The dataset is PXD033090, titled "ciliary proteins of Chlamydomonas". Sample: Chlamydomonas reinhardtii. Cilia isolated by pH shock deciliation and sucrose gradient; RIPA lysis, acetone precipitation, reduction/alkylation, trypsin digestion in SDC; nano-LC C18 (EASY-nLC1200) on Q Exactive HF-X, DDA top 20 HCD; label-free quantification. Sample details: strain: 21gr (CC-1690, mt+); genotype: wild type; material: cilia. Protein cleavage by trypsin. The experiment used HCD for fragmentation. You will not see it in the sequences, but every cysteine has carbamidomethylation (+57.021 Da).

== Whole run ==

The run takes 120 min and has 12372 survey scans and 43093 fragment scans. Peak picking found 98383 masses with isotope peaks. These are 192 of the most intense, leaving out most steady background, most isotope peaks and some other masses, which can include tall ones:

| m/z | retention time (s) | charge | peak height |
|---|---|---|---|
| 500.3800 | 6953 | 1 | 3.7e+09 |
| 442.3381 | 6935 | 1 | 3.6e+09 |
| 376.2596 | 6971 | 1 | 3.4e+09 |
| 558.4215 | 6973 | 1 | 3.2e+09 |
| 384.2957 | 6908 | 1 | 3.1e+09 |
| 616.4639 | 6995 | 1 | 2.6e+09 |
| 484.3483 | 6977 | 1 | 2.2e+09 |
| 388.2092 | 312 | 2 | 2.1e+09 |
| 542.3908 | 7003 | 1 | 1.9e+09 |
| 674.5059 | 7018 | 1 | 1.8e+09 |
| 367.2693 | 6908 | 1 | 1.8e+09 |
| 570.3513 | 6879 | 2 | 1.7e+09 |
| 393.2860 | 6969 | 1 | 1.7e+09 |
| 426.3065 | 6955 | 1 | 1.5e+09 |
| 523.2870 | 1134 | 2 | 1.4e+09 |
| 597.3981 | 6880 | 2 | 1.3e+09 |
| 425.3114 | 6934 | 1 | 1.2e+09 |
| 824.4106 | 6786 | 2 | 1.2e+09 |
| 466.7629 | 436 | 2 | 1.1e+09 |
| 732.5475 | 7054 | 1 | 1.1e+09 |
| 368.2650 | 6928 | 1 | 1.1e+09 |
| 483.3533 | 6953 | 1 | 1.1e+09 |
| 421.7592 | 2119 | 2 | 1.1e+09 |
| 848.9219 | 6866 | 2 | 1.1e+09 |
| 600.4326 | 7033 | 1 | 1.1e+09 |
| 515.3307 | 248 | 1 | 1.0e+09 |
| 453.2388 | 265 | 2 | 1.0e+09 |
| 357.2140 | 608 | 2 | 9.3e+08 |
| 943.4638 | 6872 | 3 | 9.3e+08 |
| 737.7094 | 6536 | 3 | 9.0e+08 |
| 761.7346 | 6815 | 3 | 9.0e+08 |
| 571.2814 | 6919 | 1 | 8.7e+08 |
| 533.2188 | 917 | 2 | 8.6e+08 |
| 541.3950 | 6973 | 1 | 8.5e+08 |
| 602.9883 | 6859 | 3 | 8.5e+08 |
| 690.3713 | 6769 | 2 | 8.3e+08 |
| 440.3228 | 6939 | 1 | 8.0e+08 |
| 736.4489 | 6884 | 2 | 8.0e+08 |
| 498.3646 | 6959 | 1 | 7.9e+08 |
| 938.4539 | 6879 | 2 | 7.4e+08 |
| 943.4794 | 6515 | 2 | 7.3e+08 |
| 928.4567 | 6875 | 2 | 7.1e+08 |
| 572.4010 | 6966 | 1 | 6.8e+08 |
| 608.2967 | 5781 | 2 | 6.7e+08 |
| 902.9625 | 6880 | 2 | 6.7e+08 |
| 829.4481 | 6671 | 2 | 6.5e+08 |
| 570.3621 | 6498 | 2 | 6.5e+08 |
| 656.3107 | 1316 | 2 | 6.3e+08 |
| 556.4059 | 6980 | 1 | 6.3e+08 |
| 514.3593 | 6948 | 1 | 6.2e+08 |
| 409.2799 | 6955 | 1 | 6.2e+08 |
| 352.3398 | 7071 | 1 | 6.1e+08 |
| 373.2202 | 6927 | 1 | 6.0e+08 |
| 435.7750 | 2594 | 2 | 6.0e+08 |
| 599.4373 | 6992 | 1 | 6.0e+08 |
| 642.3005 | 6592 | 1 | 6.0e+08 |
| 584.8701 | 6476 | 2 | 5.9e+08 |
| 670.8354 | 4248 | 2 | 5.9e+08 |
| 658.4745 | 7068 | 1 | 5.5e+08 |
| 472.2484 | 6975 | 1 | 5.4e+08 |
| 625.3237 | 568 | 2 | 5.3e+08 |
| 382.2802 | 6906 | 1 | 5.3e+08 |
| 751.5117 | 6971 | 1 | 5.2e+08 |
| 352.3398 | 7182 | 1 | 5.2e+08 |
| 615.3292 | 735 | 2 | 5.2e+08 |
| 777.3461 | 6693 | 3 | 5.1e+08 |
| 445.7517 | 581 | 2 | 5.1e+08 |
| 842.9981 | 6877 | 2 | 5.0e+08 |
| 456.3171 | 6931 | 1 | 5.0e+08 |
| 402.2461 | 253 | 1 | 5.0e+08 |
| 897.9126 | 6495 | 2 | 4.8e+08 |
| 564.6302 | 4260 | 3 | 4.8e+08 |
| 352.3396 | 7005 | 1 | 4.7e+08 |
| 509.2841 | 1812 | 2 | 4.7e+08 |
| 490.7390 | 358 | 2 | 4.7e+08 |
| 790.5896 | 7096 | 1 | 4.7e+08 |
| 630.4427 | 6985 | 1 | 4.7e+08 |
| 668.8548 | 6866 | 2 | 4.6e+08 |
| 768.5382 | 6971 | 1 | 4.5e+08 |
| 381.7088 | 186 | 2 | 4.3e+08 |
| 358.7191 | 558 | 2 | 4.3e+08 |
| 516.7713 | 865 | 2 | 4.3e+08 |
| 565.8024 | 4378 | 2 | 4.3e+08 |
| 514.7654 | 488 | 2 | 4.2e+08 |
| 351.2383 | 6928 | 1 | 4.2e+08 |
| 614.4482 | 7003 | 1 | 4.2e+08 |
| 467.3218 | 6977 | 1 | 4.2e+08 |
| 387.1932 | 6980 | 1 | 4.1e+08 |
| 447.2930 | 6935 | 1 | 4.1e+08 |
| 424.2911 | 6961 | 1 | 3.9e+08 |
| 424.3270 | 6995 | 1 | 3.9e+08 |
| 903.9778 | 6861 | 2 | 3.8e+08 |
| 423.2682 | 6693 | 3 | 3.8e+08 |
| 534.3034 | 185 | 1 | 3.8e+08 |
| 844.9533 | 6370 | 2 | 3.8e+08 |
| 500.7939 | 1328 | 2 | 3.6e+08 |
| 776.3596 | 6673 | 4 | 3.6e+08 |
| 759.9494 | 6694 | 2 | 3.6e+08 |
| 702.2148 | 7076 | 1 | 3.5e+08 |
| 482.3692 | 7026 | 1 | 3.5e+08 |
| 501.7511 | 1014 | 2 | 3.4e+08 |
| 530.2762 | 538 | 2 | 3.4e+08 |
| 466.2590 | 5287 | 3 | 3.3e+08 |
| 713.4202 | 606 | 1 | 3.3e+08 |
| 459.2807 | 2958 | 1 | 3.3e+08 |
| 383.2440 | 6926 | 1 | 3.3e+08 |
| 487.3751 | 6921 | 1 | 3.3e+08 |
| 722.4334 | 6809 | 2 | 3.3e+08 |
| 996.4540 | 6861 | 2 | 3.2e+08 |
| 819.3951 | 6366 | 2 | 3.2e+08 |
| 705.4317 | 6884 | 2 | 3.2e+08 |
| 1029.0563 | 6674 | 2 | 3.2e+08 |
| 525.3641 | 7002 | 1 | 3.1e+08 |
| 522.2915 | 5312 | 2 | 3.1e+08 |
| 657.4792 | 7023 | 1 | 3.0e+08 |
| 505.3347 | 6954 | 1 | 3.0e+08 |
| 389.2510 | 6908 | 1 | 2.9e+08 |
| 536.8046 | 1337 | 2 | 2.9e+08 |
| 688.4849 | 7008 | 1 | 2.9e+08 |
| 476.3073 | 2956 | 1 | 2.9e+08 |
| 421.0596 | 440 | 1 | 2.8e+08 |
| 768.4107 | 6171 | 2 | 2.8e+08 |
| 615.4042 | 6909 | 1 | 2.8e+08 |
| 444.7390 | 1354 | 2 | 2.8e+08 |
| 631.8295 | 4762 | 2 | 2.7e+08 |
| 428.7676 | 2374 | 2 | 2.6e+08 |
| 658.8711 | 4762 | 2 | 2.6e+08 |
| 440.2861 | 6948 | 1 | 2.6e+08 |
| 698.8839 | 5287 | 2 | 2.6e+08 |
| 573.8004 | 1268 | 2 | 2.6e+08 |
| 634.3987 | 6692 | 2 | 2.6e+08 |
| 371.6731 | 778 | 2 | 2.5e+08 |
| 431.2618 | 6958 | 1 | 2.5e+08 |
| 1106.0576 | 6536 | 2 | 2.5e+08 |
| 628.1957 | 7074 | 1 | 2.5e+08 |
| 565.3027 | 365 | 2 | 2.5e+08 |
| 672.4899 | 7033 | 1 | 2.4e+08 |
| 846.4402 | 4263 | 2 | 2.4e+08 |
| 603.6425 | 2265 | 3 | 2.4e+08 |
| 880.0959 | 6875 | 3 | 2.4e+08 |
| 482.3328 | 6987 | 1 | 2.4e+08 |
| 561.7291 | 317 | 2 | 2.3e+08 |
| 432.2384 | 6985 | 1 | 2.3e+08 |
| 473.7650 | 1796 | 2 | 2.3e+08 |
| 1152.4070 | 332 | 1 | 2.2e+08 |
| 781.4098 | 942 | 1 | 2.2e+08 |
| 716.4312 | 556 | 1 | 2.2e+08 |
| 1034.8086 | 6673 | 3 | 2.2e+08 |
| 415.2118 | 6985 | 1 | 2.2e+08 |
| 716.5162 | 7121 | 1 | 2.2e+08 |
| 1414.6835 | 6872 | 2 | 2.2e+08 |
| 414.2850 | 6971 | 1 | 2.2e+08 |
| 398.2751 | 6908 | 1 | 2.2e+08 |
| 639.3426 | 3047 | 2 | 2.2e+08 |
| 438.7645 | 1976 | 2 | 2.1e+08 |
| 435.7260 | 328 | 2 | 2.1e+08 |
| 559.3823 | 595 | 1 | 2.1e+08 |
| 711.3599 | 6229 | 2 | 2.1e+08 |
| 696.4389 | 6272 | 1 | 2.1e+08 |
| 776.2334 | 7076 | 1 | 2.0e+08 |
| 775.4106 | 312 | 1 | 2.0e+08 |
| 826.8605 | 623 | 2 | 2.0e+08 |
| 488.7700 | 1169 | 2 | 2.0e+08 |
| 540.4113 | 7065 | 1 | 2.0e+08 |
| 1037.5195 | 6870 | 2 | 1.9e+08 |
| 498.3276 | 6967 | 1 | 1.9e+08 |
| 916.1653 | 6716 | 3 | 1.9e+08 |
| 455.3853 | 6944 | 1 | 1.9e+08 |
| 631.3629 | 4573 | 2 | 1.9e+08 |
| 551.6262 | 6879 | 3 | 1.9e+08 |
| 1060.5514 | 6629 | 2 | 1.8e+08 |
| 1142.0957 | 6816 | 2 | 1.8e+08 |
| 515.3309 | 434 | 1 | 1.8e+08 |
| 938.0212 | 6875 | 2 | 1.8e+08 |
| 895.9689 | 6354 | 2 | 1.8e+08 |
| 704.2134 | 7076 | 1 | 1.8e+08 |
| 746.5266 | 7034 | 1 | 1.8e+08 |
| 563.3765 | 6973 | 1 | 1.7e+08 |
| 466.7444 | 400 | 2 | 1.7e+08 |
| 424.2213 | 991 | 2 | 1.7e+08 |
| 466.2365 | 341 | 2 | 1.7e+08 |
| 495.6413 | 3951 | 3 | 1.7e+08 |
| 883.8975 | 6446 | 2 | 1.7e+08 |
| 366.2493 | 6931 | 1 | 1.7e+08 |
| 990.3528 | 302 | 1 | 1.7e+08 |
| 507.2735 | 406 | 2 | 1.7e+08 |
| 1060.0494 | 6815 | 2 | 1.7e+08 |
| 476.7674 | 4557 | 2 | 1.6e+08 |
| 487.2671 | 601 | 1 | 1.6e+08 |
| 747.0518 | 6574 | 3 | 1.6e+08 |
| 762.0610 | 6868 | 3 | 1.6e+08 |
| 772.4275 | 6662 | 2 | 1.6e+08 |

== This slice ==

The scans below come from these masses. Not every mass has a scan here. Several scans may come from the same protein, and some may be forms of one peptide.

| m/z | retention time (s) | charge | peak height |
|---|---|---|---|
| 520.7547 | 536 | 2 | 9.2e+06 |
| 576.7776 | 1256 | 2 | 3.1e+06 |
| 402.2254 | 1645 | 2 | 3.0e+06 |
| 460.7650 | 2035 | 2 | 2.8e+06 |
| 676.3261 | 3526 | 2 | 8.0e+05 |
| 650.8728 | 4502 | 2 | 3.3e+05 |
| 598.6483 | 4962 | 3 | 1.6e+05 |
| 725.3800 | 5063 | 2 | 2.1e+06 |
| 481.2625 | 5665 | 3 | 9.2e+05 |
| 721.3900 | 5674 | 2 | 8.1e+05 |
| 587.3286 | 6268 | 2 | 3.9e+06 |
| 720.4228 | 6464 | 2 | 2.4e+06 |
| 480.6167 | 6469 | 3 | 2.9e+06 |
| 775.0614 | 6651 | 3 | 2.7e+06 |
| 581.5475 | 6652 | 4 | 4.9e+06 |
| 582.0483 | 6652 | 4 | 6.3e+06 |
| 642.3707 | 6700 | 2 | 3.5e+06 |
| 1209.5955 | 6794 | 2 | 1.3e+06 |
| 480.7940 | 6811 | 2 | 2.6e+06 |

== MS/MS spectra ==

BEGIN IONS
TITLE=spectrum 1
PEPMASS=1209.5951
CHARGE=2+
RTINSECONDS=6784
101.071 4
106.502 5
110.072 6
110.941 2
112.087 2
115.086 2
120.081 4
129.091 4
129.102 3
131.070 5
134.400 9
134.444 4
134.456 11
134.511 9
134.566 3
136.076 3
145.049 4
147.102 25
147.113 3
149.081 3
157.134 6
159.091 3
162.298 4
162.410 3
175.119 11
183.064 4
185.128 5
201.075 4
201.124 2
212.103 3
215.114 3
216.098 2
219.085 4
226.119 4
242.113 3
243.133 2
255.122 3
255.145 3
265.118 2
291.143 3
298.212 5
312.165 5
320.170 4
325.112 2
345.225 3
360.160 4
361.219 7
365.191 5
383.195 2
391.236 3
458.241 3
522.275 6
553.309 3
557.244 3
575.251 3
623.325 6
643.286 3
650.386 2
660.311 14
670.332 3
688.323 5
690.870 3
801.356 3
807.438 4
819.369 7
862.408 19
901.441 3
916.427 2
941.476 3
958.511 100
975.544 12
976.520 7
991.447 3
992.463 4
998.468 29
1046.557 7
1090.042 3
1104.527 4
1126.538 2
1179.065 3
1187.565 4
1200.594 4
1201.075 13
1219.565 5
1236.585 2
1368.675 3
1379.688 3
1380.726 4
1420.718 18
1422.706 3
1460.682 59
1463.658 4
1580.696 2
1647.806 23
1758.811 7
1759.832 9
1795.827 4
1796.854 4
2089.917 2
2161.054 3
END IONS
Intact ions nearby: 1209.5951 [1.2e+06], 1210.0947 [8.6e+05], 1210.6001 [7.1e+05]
Shortlist:
1. [Acetyl]-AQPQRPYDALYDPNFTVAGPR [90%]
Annotation: imm Q (101.071) | imm R-17 (112.087) | imm F (120.081) | imm Y (136.076) | y1 (175.119) | int. AGP (226.119) | b2 (242.113) | y2-17 (255.145) | y3-17 (312.165) | b5 (623.325) | y9-17 (941.476) | y9 (958.511) | b8 (998.468) | prec-18^2 (1200.594) | prec-17^2 (1201.075) | y11-17 (1219.565) | y13 (1420.718) | b12 (1460.682)

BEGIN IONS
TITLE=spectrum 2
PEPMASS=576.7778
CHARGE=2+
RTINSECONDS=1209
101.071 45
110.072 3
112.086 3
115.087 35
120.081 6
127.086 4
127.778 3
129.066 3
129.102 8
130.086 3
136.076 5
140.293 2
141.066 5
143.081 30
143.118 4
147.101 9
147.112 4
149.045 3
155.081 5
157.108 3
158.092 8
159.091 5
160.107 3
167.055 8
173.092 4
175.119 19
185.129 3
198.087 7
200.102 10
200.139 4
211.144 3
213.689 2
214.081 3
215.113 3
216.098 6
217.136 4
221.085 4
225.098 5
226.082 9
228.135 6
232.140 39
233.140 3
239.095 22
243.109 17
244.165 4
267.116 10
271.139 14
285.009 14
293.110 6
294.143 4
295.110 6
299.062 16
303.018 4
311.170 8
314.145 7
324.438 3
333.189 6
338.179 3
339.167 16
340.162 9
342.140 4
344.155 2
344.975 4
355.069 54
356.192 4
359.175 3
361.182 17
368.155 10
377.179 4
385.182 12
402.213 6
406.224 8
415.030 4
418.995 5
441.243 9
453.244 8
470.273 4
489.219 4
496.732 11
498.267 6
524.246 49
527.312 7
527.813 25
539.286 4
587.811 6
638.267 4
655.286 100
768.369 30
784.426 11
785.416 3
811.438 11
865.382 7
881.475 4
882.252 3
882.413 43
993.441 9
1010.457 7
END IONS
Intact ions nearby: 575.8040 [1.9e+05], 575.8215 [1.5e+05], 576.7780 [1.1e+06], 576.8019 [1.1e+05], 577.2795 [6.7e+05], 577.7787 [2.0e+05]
Shortlist:
1. AAQNIMYEGR [99%]
Annotation: imm Q (101.071) | imm R-17 (112.086) | a2 (115.087) | imm Y (136.076) | b2 (143.081) | y1-18 (157.108) | y1-17 (158.092) | y1 (175.119) | int. AQ (200.102) | int. NI-28 (200.139) | y2-17 (215.113) | int. NI (228.135) | y2 (232.140) | int. QN (243.109) | int. MY-28 (267.116) | b3 (271.139) | int. YE (293.110) | int. MY (295.110) | int. AQN (314.145) | y3-17 (344.155) | int. QNI (356.192) | int. NIM (359.175) | y3 (361.182) | b4-17 (368.155) | b4 (385.182) | a5 (470.273) | y8-18^2 (496.732) | b5 (498.267) | y4 (524.246) | y5 (655.286) | y6 (768.369) | y7-17 (865.382) | y7 (882.413) | y8-17 (993.441)

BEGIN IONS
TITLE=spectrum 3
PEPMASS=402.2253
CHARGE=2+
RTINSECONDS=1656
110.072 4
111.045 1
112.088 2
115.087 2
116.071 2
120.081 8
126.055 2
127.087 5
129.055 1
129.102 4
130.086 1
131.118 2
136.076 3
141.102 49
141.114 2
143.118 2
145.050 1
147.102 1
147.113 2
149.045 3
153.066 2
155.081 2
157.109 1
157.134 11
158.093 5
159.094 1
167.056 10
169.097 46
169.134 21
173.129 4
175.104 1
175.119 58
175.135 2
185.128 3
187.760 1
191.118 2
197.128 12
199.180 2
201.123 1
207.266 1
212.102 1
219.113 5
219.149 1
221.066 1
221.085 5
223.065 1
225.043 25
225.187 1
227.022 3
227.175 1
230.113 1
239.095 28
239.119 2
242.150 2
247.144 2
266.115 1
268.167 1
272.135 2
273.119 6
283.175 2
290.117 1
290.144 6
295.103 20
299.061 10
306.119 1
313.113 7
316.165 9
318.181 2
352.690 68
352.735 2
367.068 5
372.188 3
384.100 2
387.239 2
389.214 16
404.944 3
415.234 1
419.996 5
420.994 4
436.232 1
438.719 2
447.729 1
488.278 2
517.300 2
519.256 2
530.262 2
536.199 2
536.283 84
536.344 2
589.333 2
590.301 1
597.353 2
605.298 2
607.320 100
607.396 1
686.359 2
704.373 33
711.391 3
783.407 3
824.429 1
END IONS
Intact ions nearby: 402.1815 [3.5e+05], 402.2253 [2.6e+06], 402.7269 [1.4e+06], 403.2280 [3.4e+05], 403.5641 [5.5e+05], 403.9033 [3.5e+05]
Shortlist:
1. VPAFVDR [99%]
Annotation: imm R-17 (112.088) | imm F (120.081) | int. PA-28 (141.102) | y1-18 (157.109) | y1-17 (158.093) | int. PA (169.097) | a2 (169.134) | y1 (175.119) | int. AF-28 (191.118) | b2 (197.128) | int. AF (219.113) | int. FV-28 (219.149) | int. FV (247.144) | b3 (268.167) | y2-18 (272.135) | y2-17 (273.119) | y2 (290.144) | int. PAF (316.165) | int. AFV (318.181) | y6^2 (352.690) | y3-17 (372.188) | a4 (387.239) | y3 (389.214) | b4 (415.234) | y4-17 (519.256) | int. PAFVD (530.262) | y4 (536.283) | y5 (607.320) | y6-18 (686.359) | y6 (704.373)

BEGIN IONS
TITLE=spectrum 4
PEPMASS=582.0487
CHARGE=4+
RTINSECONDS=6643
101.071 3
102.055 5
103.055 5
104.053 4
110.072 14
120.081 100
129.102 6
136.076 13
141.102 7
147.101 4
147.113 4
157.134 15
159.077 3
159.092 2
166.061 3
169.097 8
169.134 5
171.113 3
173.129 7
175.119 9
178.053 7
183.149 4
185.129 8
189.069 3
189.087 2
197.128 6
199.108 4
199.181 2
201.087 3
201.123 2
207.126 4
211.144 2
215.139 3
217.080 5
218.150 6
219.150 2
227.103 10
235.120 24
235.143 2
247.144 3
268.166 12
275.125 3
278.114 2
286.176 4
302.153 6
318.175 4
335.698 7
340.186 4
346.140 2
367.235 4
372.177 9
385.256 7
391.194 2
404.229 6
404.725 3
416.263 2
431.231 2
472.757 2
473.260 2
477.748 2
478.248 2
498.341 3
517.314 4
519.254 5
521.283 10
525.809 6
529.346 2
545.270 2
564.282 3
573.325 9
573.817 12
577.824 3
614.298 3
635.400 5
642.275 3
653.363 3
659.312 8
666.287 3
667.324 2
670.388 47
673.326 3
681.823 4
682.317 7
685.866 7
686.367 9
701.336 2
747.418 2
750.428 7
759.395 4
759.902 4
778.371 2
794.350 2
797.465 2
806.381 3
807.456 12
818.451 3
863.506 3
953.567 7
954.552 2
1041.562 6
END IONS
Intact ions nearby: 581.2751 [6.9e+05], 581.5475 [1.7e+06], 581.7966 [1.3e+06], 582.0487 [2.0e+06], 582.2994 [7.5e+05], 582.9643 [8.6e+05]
Shortlist:
1. APVYNNFFSELPHHPPSTLR picked at isotope +2 [99%]
Annotation: imm E (102.055) | imm H (110.072) | imm F (120.081) | imm Y (136.076) | a2 (141.102) | b2 (169.097) | int. PV-28 (169.134) | y1 (175.119) | int. LP-28 (183.149) | int. ST (189.087) | int. PV (197.128) | int. LP (211.144) | int. TL (215.139) | int. SE (217.080) | int. PH (235.120) | b3 (268.166) | int. HH (275.125) | int. YN (278.114) | y6^2 (335.698) | int. ELP (340.186) | int. PHH (372.177) | y7^2 (404.229) | b4 (431.231) | y8^2 (472.757) | y8^2 M+1 (473.260) | y9^2 (521.283) | b5 (545.270) | y10^2 (577.824) | y6-17 (653.363) | b6 (659.312) | y6 (670.388) | y12^2 (685.866) | y12^2 M+1 (686.367) | y13^2 (759.395) | y13^2 M+1 (759.902) | b7 (806.381) | y7 (807.456) | y9 (1041.562)

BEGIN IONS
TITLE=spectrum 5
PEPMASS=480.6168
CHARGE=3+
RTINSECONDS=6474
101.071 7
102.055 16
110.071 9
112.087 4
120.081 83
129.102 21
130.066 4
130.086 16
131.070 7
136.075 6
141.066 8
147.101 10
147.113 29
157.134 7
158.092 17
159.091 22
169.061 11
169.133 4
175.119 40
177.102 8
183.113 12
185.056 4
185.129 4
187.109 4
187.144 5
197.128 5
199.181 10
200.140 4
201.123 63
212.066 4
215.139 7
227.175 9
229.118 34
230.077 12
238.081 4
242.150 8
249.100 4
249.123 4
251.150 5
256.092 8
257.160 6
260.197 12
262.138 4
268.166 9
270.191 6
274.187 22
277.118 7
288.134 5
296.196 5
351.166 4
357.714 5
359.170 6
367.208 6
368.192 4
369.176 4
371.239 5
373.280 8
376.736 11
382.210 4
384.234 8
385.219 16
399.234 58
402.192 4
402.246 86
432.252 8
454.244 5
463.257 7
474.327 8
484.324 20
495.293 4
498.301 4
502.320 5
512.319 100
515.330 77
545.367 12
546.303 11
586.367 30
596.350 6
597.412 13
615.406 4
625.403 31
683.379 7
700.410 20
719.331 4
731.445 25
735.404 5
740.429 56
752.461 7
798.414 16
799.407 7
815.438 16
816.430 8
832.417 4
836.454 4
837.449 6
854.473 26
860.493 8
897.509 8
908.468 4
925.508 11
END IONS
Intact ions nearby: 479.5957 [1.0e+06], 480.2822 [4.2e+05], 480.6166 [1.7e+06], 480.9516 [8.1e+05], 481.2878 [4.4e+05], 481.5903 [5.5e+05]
Shortlist:
1. RLELLDNALQVR [99%]
Annotation: imm Q (101.071) | imm E (102.055) | imm R-17 (112.087) | int. AL-28 (157.134) | y1-17 (158.092) | y1 (175.119) | int. AL (185.129) | int. LL-28 (199.181) | int. LD-28 (201.123) | int. LL (227.175) | int. LD (229.118) | int. DN (230.077) | int. LQ (242.150) | y2-17 (257.160) | b2 (270.191) | y2 (274.187) | a3 (371.239) | b3-17 (382.210) | y3-18 (384.234) | y3-17 (385.219) | b3 (399.234) | y3 (402.246) | b8^2 (463.257) | a4 (484.324) | b4-17 (495.293) | y4-17 (498.301) | b4 (512.319) | y4 (515.330) | y5 (586.367) | a5 (597.412) | b5 (625.403) | y6-17 (683.379) | y6 (700.410) | b6 (740.429) | y7-17 (798.414) | y7 (815.438) | b7-18 (836.454) | b7-17 (837.449) | b7 (854.473) | a8 (897.509) | b8 (925.508)

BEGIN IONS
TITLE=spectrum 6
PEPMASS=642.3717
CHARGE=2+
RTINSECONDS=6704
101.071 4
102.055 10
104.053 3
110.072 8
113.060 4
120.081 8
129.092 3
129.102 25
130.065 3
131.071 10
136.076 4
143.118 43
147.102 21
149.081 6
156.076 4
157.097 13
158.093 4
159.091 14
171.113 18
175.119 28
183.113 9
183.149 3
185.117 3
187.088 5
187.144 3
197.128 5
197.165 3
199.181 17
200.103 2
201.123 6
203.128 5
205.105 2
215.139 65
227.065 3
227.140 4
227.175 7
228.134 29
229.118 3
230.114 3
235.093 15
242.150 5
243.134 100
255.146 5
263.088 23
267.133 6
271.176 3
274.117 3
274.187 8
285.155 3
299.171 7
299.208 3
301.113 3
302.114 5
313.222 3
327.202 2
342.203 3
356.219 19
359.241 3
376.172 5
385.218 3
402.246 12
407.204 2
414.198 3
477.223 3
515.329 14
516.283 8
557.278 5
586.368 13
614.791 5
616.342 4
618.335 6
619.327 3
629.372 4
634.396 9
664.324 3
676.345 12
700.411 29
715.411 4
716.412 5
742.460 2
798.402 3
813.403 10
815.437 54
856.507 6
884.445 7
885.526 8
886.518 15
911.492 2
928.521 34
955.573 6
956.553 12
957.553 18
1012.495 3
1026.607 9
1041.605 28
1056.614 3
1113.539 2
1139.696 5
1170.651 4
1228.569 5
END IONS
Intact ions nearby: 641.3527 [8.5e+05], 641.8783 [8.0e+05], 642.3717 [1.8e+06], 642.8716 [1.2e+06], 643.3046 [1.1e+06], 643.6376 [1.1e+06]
Against scan 5, this peptide measures about 156.10 Da lighter. The peaks in common include that scan's y1, y2, y3, y4, y5, y6 and y7. Shifted by that mass: that scan's b3 to 243.134 (b2 here), b4 to 356.219 (b3 here).
Shortlist:
1. LELLDNALQVR [99%]
Annotation: imm Q (101.071) | imm E (102.055) | y1-17 (158.093) | y1 (175.119) | int. LL-28 (199.181) | int. LD-28 (201.123) | a2 (215.139) | int. LL (227.175) | int. QV (228.134) | int. LD (229.118) | int. LQ (242.150) | b2 (243.134) | y2 (274.187) | int. NAL (299.171) | int. DNA (301.113) | int. LLD (342.203) | b3 (356.219) | y3-17 (385.218) | y3 (402.246) | int. LDNA (414.198) | y4 (515.329) | y5 (586.368) | y6 (700.411) | y7 (815.437) | y8-17 (911.492) | y8 (928.521) | y9 (1041.605) | y10 (1170.651)
Probably co-isolated: GLEDWVDTQAHGMELAR (3+, m/z 643.30): b2 (171.113) | y3 (359.241) | y5 (619.327) | y6 (676.345) | y7 (813.403) | y8 (884.445) | y9 (1012.495) | y11 (1228.569)

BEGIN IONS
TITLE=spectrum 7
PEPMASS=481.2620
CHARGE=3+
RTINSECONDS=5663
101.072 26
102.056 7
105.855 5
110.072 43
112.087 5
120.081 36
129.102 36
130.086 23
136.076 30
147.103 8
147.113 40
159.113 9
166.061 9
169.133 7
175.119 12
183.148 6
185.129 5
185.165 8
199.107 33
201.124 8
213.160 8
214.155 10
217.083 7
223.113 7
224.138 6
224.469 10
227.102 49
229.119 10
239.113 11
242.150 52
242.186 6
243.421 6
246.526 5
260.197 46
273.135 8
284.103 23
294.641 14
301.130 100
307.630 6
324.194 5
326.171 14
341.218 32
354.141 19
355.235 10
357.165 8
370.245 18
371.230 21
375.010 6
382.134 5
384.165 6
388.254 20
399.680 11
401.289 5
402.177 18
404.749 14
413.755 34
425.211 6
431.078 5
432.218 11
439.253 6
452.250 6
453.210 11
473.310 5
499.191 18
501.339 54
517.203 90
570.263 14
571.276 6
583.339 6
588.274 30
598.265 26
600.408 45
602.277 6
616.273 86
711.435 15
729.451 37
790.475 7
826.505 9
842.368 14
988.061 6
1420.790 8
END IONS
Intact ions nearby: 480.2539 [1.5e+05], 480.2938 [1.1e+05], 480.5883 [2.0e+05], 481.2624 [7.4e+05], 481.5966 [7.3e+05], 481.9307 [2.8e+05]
Shortlist:
1. YHTDVPEVLQLK [99%]
Annotation: imm Q (101.072) | imm E (102.056) | imm H (110.072) | y1-18 (129.102) | y1-17 (130.086) | imm Y (136.076) | y1 (147.113) | int. VL-28 (185.165) | int. PE-28 (199.107) | int. EV-28 (201.124) | int. VL (213.160) | int. LQ-28 (214.155) | int. TD (217.083) | int. PE (227.102) | int. EV (229.119) | int. HT (239.113) | int. LQ (242.150) | y2-18 (242.186) | y2 (260.197) | a2 (273.135) | b2 (301.130) | int. VPE (326.171) | int. VLQ (341.218) | int. HTD (354.141) | int. LQL (355.235) | b6^2 (357.165) | y3-18 (370.245) | y3-17 (371.230) | b3-18 (384.165) | y3 (388.254) | b3 (402.177) | y7-18^2 (404.749) | y7^2 (413.755) | int. PEVL (439.253) | int. HTDV (453.210) | b4-18 (499.191) | y4 (501.339) | b4 (517.203) | a5 (588.274) | b5-18 (598.265) | y5 (600.408) | b5 (616.273) | y6-18 (711.435) | y6 (729.451) | y7 (826.505) | b7 (842.368)

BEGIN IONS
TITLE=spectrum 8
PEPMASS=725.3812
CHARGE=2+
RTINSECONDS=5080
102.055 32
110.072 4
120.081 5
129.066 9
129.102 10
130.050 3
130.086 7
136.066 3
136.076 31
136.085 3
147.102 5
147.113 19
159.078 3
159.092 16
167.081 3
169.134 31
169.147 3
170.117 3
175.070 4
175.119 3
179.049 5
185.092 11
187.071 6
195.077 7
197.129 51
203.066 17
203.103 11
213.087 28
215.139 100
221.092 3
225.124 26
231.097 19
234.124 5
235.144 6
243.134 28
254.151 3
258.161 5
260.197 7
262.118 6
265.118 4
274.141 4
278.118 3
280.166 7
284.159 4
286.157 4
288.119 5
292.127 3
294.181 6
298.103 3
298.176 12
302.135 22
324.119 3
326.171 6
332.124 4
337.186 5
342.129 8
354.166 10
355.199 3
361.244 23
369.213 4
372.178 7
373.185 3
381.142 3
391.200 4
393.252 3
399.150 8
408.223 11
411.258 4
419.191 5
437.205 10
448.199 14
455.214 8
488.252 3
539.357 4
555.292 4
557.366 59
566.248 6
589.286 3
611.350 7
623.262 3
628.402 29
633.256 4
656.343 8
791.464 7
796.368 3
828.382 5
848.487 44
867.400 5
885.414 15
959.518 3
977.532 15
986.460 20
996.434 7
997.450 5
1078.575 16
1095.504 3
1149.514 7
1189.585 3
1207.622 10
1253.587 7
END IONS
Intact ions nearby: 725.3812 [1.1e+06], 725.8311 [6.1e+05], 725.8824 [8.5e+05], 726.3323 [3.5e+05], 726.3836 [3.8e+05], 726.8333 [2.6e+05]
Shortlist:
1. EIETEGYAPVTLK [99%]
Annotation: a1 (102.055) | y1-18 (129.102) | y1-17 (130.086) | imm Y (136.076) | y1 (147.113) | int. EG-28 (159.078) | int. PV-28 (169.134) | int. EG (187.071) | int. PV (197.129) | int. ET-28 (203.103) | int. ET-18 (213.087) | a2 (215.139) | int. GY (221.092) | b2-18 (225.124) | int. ET (231.097) | b2 (243.134) | y2 (260.197) | int. PVT-18 (280.166) | int. TEG (288.119) | int. GYA (292.127) | int. PVT (298.176) | b3-18 (354.166) | y3 (361.244) | int. APVT (369.213) | b3 (372.178) | int. PVTL (411.258) | b4-18 (455.214) | y5-18 (539.357) | y5 (557.366) | y6 (628.402) | y7 (791.464) | y8 (848.487) | y9-18 (959.518) | y9 (977.532) | y10 (1078.575) | y11 (1207.622)

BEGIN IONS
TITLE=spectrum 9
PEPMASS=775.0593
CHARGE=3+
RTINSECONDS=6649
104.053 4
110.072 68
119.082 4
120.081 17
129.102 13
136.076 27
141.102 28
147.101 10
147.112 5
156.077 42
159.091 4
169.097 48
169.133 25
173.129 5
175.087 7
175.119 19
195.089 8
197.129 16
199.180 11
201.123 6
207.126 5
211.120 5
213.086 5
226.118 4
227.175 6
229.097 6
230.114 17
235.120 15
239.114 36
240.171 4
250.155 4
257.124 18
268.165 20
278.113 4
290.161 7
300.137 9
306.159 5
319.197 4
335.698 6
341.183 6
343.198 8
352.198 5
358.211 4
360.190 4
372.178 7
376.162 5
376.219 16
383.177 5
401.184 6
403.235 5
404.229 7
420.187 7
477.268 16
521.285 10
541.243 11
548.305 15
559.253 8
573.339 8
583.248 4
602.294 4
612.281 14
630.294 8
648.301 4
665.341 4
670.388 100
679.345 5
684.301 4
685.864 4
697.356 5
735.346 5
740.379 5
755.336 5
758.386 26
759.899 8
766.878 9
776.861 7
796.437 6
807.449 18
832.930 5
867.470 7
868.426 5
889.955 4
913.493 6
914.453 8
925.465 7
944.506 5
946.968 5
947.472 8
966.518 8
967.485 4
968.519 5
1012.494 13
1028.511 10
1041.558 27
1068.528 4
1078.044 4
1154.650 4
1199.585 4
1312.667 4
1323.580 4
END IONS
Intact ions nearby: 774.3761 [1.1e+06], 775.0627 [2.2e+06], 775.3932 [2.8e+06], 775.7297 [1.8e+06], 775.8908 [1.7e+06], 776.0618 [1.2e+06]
Shortlist:
1. APVYNNFFSELPHHPPSTLR [99%]
Annotation: imm H (110.072) | imm F (120.081) | imm Y (136.076) | a2 (141.102) | b2 (169.097) | int. PV-28 (169.133) | y1 (175.119) | int. PV (197.129) | int. PH-28 (207.126) | int. PH (235.120) | a3 (240.171) | b3-18 (250.155) | b3 (268.165) | int. YN (278.113) | y6^2 (335.698) | int. PVY (360.190) | int. PHH (372.178) | int. NNF (376.162) | y7^2 (404.229) | y9^2 (521.285) | y5 (573.339) | y6 (670.388) | y12^2 (685.864) | int. PVYNNF (735.346) | y7 (807.449) | y14^2 (832.930) | y15^2 (889.955) | y8 (944.506) | y16^2 (946.968) | y16^2 M+1 (947.472) | y17^2 (1028.511) | y9 (1041.558) | y18^2 (1078.044) | y10 (1154.650)

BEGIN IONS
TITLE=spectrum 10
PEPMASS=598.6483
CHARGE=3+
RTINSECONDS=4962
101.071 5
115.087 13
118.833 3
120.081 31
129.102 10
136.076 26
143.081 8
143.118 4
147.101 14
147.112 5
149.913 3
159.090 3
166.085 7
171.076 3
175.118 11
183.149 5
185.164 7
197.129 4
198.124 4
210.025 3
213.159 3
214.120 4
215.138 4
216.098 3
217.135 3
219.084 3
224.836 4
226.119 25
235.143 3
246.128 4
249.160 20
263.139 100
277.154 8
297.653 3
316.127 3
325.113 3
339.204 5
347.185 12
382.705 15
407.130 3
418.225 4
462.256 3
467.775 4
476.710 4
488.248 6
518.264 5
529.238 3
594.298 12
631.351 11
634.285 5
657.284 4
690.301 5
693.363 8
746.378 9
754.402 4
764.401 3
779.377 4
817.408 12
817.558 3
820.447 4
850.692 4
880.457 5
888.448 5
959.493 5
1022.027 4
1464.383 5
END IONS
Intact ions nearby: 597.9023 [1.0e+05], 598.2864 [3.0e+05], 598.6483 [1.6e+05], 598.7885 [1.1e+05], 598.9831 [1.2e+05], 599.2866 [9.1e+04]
Shortlist:
1. AHATAAAVAAAAADINASAR [99%]
Annotation: y1 (175.118) | int. AAA (214.120) | b7^2 (297.653) | b8^2 (347.185) | b9^2 (382.705) | b10^2 (418.225) | y5 (518.264) | b7 (594.298) | y6 (631.351) | b8 (693.363) | y7 (746.378) | b9 (764.401) | y8 (817.408) | y9 (888.448) | y10 (959.493)

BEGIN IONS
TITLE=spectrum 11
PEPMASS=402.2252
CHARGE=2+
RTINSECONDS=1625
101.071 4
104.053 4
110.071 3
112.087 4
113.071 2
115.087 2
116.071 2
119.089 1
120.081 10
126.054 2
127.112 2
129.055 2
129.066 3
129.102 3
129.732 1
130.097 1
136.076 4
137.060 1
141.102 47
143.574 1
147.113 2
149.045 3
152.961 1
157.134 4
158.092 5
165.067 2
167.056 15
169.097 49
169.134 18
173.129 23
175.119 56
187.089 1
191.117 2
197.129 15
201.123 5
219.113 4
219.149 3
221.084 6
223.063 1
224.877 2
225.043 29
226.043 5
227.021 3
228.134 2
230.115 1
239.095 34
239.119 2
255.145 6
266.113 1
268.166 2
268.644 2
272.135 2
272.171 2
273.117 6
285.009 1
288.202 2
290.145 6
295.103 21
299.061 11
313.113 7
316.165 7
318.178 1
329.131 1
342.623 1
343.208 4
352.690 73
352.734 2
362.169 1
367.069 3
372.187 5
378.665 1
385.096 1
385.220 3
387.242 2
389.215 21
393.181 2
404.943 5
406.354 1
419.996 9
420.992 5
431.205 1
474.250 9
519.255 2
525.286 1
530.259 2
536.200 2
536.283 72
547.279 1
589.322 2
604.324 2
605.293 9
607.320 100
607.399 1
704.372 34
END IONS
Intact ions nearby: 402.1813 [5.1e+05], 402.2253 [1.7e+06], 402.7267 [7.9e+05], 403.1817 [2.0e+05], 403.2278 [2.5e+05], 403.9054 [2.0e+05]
Same precursor as scan 3. Recurring here: scan 3's b3, y1, y2, y3, y4, y5, y6 and y6^2.
Shortlist:
1. VPAFVDR [99%]
Annotation: imm R-17 (112.087) | imm F (120.081) | int. PA-28 (141.102) | y1-17 (158.092) | int. PA (169.097) | a2 (169.134) | y1 (175.119) | int. AF-28 (191.117) | b2 (197.129) | int. AF (219.113) | b3 (268.166) | y4^2 (268.644) | y2-18 (272.135) | y2-17 (273.117) | y2 (290.145) | int. PAF (316.165) | int. AFV (318.178) | y6^2 (352.690) | int. FVD (362.169) | y3-17 (372.187) | y3 (389.215) | y4-17 (519.255) | int. PAFVD (530.259) | y4 (536.283) | y5 (607.320) | y6 (704.372)

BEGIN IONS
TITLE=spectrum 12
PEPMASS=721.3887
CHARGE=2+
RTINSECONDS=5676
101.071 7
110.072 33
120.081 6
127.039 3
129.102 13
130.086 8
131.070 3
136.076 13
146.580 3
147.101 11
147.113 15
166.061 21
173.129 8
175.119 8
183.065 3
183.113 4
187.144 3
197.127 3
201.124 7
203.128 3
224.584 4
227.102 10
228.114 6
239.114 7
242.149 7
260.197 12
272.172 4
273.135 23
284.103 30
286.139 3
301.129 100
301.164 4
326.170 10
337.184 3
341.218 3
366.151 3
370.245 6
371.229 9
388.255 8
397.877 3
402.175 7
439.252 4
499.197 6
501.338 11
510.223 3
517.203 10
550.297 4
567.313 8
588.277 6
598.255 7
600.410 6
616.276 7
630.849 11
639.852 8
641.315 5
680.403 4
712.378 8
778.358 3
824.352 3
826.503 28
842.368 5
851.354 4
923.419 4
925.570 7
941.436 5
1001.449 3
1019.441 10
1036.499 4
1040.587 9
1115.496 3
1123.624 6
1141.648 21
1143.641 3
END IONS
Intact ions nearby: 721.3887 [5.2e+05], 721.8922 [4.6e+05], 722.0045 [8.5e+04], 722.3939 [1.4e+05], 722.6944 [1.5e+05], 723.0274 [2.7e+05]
The same neutral mass as scan 7, in a different charge state and at about the same time. The peaks in common include scan 7's b5, b7, y1, y2, y3, y4, y5 and y7.
Shortlist:
1. YHTDVPEVLQLK [99%]
Annotation: imm Q (101.071) | imm H (110.072) | y1-18 (129.102) | y1-17 (130.086) | imm Y (136.076) | y1 (147.113) | int. VP (197.127) | int. PE (227.102) | int. HT (239.114) | int. LQ (242.149) | y2 (260.197) | a2 (273.135) | b2 (301.129) | int. VPE (326.170) | int. VLQ (341.218) | y3-18 (370.245) | y3-17 (371.229) | y3 (388.255) | b3 (402.175) | int. PEVL (439.252) | b4-18 (499.197) | y4 (501.338) | b4 (517.203) | int. PEVLQ (567.313) | a5 (588.277) | b5-18 (598.255) | y5 (600.410) | b5 (616.276) | y11-18^2 (630.849) | y11^2 (639.852) | prec-18^2 (712.378) | b7-18 (824.352) | y7 (826.503) | b7 (842.368) | b8-18 (923.419) | y8 (925.570) | b8 (941.436) | b9-18 (1036.499) | y9 (1040.587) | y10-18 (1123.624) | y10 (1141.648)

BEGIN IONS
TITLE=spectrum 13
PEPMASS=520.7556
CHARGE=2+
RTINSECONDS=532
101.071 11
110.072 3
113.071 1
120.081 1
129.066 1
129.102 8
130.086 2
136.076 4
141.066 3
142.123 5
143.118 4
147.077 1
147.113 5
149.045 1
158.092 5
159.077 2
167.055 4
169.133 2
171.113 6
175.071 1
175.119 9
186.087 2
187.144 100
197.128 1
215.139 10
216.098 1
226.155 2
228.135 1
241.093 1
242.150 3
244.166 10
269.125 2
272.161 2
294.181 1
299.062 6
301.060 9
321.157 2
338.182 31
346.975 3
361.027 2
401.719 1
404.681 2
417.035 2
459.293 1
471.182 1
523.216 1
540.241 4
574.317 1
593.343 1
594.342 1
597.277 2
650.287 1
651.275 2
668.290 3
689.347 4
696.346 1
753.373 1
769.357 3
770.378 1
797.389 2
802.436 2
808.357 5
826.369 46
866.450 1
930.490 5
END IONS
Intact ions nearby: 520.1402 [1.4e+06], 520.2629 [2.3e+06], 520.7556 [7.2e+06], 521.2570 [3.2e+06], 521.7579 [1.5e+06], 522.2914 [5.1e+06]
Shortlist:
1. TIGTQSDYR [99%]
Annotation: imm Q (101.071) | imm Y (136.076) | int. GT-18 (141.066) | int. IG-28 (143.118) | y1-17 (158.092) | int. GT (159.077) | int. IG (171.113) | y1 (175.119) | a2 (187.144) | b2-18 (197.128) | b2 (215.139) | int. QS (216.098) | a3 (244.166) | b3 (272.161) | y2-17 (321.157) | y2 (338.182) | y7-18^2 (404.681) | y4-17 (523.216) | y4 (540.241) | y5-18 (650.287) | y5-17 (651.275) | y7-18 (808.357) | y7 (826.369)

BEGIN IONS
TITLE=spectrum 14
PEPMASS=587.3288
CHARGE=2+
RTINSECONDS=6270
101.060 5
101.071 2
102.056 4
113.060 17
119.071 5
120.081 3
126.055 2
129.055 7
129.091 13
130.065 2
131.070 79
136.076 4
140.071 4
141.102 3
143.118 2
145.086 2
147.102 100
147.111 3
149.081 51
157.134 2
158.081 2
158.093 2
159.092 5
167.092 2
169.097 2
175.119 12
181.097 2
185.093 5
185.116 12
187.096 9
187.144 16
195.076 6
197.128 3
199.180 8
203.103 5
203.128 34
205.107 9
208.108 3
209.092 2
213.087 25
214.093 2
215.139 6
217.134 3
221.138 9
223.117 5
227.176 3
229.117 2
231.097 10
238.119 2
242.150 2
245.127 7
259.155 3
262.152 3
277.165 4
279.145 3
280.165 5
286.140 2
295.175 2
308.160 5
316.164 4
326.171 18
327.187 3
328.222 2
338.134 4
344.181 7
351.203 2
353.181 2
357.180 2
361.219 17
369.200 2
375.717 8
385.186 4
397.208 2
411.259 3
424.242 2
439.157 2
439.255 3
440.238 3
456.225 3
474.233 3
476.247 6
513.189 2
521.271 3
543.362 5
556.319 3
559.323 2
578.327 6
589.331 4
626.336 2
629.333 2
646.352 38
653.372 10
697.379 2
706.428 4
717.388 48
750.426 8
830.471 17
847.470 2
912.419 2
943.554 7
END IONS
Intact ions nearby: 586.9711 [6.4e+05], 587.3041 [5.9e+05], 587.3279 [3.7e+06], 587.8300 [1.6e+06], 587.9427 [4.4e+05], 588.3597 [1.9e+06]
Shortlist:
1. ETLLAGLDVSR [99%]
Annotation: a1 (102.056) | y1-17 (158.093) | y1 (175.119) | a2 (203.103) | b2-18 (213.087) | b2 (231.097) | int. LAG (242.150) | y2-17 (245.127) | y2 (262.152) | int. GLD (286.140) | b3-18 (326.171) | int. TLL (328.222) | b3 (344.181) | int. AGLD (357.180) | y3 (361.219) | b4-18 (439.255) | y4 (476.247) | prec-18^2 (578.327) | y5 (589.331) | y6 (646.352) | y7 (717.388) | y8 (830.471) | y9 (943.554)

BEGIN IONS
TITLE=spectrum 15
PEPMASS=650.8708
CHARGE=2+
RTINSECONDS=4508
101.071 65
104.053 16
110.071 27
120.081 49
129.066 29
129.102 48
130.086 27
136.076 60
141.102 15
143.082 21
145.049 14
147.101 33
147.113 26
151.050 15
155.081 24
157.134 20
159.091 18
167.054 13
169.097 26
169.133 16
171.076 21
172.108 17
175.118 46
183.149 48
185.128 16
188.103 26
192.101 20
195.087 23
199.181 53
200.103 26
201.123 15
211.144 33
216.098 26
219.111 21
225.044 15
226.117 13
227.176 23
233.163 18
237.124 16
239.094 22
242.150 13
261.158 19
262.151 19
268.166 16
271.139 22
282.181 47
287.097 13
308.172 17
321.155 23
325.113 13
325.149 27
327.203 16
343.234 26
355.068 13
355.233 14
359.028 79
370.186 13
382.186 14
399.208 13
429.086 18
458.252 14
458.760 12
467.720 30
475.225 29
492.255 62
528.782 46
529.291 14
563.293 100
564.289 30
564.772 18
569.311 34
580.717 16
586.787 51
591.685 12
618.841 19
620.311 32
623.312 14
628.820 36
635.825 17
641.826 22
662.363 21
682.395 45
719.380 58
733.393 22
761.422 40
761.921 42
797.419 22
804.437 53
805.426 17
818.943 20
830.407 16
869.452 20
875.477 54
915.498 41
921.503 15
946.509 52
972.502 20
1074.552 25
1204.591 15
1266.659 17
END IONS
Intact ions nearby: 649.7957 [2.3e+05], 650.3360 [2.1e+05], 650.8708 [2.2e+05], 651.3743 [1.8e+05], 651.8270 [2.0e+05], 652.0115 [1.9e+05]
Shortlist:
1. LLQAAALQPGYR [99%]
Annotation: imm Q (101.071) | imm Y (136.076) | y1 (175.118) | a2 (199.181) | b2 (227.176) | int. QAA (271.139) | y2-17 (321.155) | int. AAAL (327.203) | b3 (355.233) | y4-17 (475.225) | y4 (492.255) | y5 (620.311) | y6 (733.393) | y7 (804.437) | y8 (875.477) | y9 (946.509) | y10 (1074.552)
Probably co-isolated: NTTDVRPTSALDLGLHSR (3+, m/z 651.68): b2 (216.098) | y2 (262.151) | y3 (399.208) | y5 (569.311) | y6 (682.395) | y7 (797.419)

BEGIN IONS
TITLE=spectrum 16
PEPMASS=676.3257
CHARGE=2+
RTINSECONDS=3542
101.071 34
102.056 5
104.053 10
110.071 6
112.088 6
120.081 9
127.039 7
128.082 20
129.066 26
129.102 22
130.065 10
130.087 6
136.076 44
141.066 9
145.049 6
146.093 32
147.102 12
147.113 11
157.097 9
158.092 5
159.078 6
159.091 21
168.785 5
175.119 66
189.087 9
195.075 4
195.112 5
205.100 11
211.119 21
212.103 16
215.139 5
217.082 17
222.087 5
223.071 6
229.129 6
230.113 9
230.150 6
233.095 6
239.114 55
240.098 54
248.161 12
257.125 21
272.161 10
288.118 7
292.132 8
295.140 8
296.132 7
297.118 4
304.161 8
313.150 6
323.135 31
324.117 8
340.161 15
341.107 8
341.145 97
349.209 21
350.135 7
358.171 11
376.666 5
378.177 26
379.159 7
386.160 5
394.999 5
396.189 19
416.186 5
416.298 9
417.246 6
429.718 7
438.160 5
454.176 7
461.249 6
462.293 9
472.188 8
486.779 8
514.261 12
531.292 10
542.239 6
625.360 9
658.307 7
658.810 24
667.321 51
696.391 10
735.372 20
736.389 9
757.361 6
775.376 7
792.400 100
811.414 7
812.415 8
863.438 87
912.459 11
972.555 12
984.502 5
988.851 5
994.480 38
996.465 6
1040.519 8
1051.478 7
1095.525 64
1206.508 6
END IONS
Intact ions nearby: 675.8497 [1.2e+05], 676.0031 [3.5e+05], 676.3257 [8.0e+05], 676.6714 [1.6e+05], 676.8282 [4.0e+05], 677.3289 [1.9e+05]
Shortlist:
1. QQTMAGGFNIER [99%]
Annotation: a1 (101.071) | imm E (102.056) | imm M (104.053) | imm R-17 (112.088) | imm F (120.081) | int. AG (129.066) | y1-17 (158.092) | y1 (175.119) | int. TM-28 (205.100) | int. QT-18 (212.103) | a2 (229.129) | int. QT (230.113) | int. TM (233.095) | b2-18 (239.114) | b2-17 (240.098) | b2 (257.125) | y2 (304.161) | b3-18 (340.161) | b3-17 (341.145) | b3 (358.171) | y3 (417.246) | b4-17 (472.188) | y4-17 (514.261) | y4 (531.292) | b5-18 (542.239) | prec-18^2 (667.321) | y6 (735.372) | y7-17 (775.376) | y7 (792.400) | y8 (863.438) | y9 (994.480) | y10 (1095.525)
Probably co-isolated: KQQEWGTQGATDAYLTTK (3+, m/z 676.00): y1 (147.113) | y2 (248.161) | y3 (349.209) | y4 (462.293) | y5 (625.360) | y6 (696.391) | b6 (757.361) | y10 (1040.519)

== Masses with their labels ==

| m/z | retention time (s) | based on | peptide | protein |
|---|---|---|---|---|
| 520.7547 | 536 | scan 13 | TIGTQSDYR | CFAP91 |
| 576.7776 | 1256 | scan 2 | AAQNIMYEGR | CFAP91 |
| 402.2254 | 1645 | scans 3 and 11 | VPAFVDR | CFAP91 |
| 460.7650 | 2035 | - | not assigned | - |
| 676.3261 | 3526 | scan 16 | QQTMAGGFNIER | CFAP91 |
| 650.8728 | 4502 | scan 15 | LLQAAALQPGYR | Uncharacterized protein (A0A2K3CY45) |
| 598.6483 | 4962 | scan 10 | AHATAAAVAAAAADINASAR | CFAP91 |
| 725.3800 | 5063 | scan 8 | EIETEGYAPVTLK | CFAP91 |
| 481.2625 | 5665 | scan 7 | YHTDVPEVLQLK | CFAP91 |
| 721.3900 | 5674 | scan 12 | YHTDVPEVLQLK | CFAP91 |
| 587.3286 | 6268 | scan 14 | ETLLAGLDVSR | CFAP91 |
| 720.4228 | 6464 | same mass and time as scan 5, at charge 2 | RLELLDNALQVR | CFAP91 |
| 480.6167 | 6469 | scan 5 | RLELLDNALQVR | CFAP91 |
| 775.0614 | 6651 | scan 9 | APVYNNFFSELPHHPPSTLR | CFAP91 |
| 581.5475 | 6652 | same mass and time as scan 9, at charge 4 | APVYNNFFSELPHHPPSTLR | CFAP91 |
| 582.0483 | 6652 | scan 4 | APVYNNFFSELPHHPPSTLR picked at isotope +2 | CFAP91 |
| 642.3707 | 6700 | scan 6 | LELLDNALQVR | CFAP91 |
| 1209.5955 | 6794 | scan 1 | [Acetyl]-AQPQRPYDALYDPNFTVAGPR | CFAP91 |
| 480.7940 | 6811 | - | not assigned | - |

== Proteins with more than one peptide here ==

- Scans 1, 2, 3, 4, 5, 6, 7, 8, 9, 10, 11, 12, 13, 14 and 16: 12 peptides of Cilia- and flagella-associated protein 91 (CFAP91, A8IH47). These scans cover residues 2-22, 27-58, 65-71, 151-159, 191-202, 271-282, 371-383, 557-566 and 631-661 of its 1029 residues.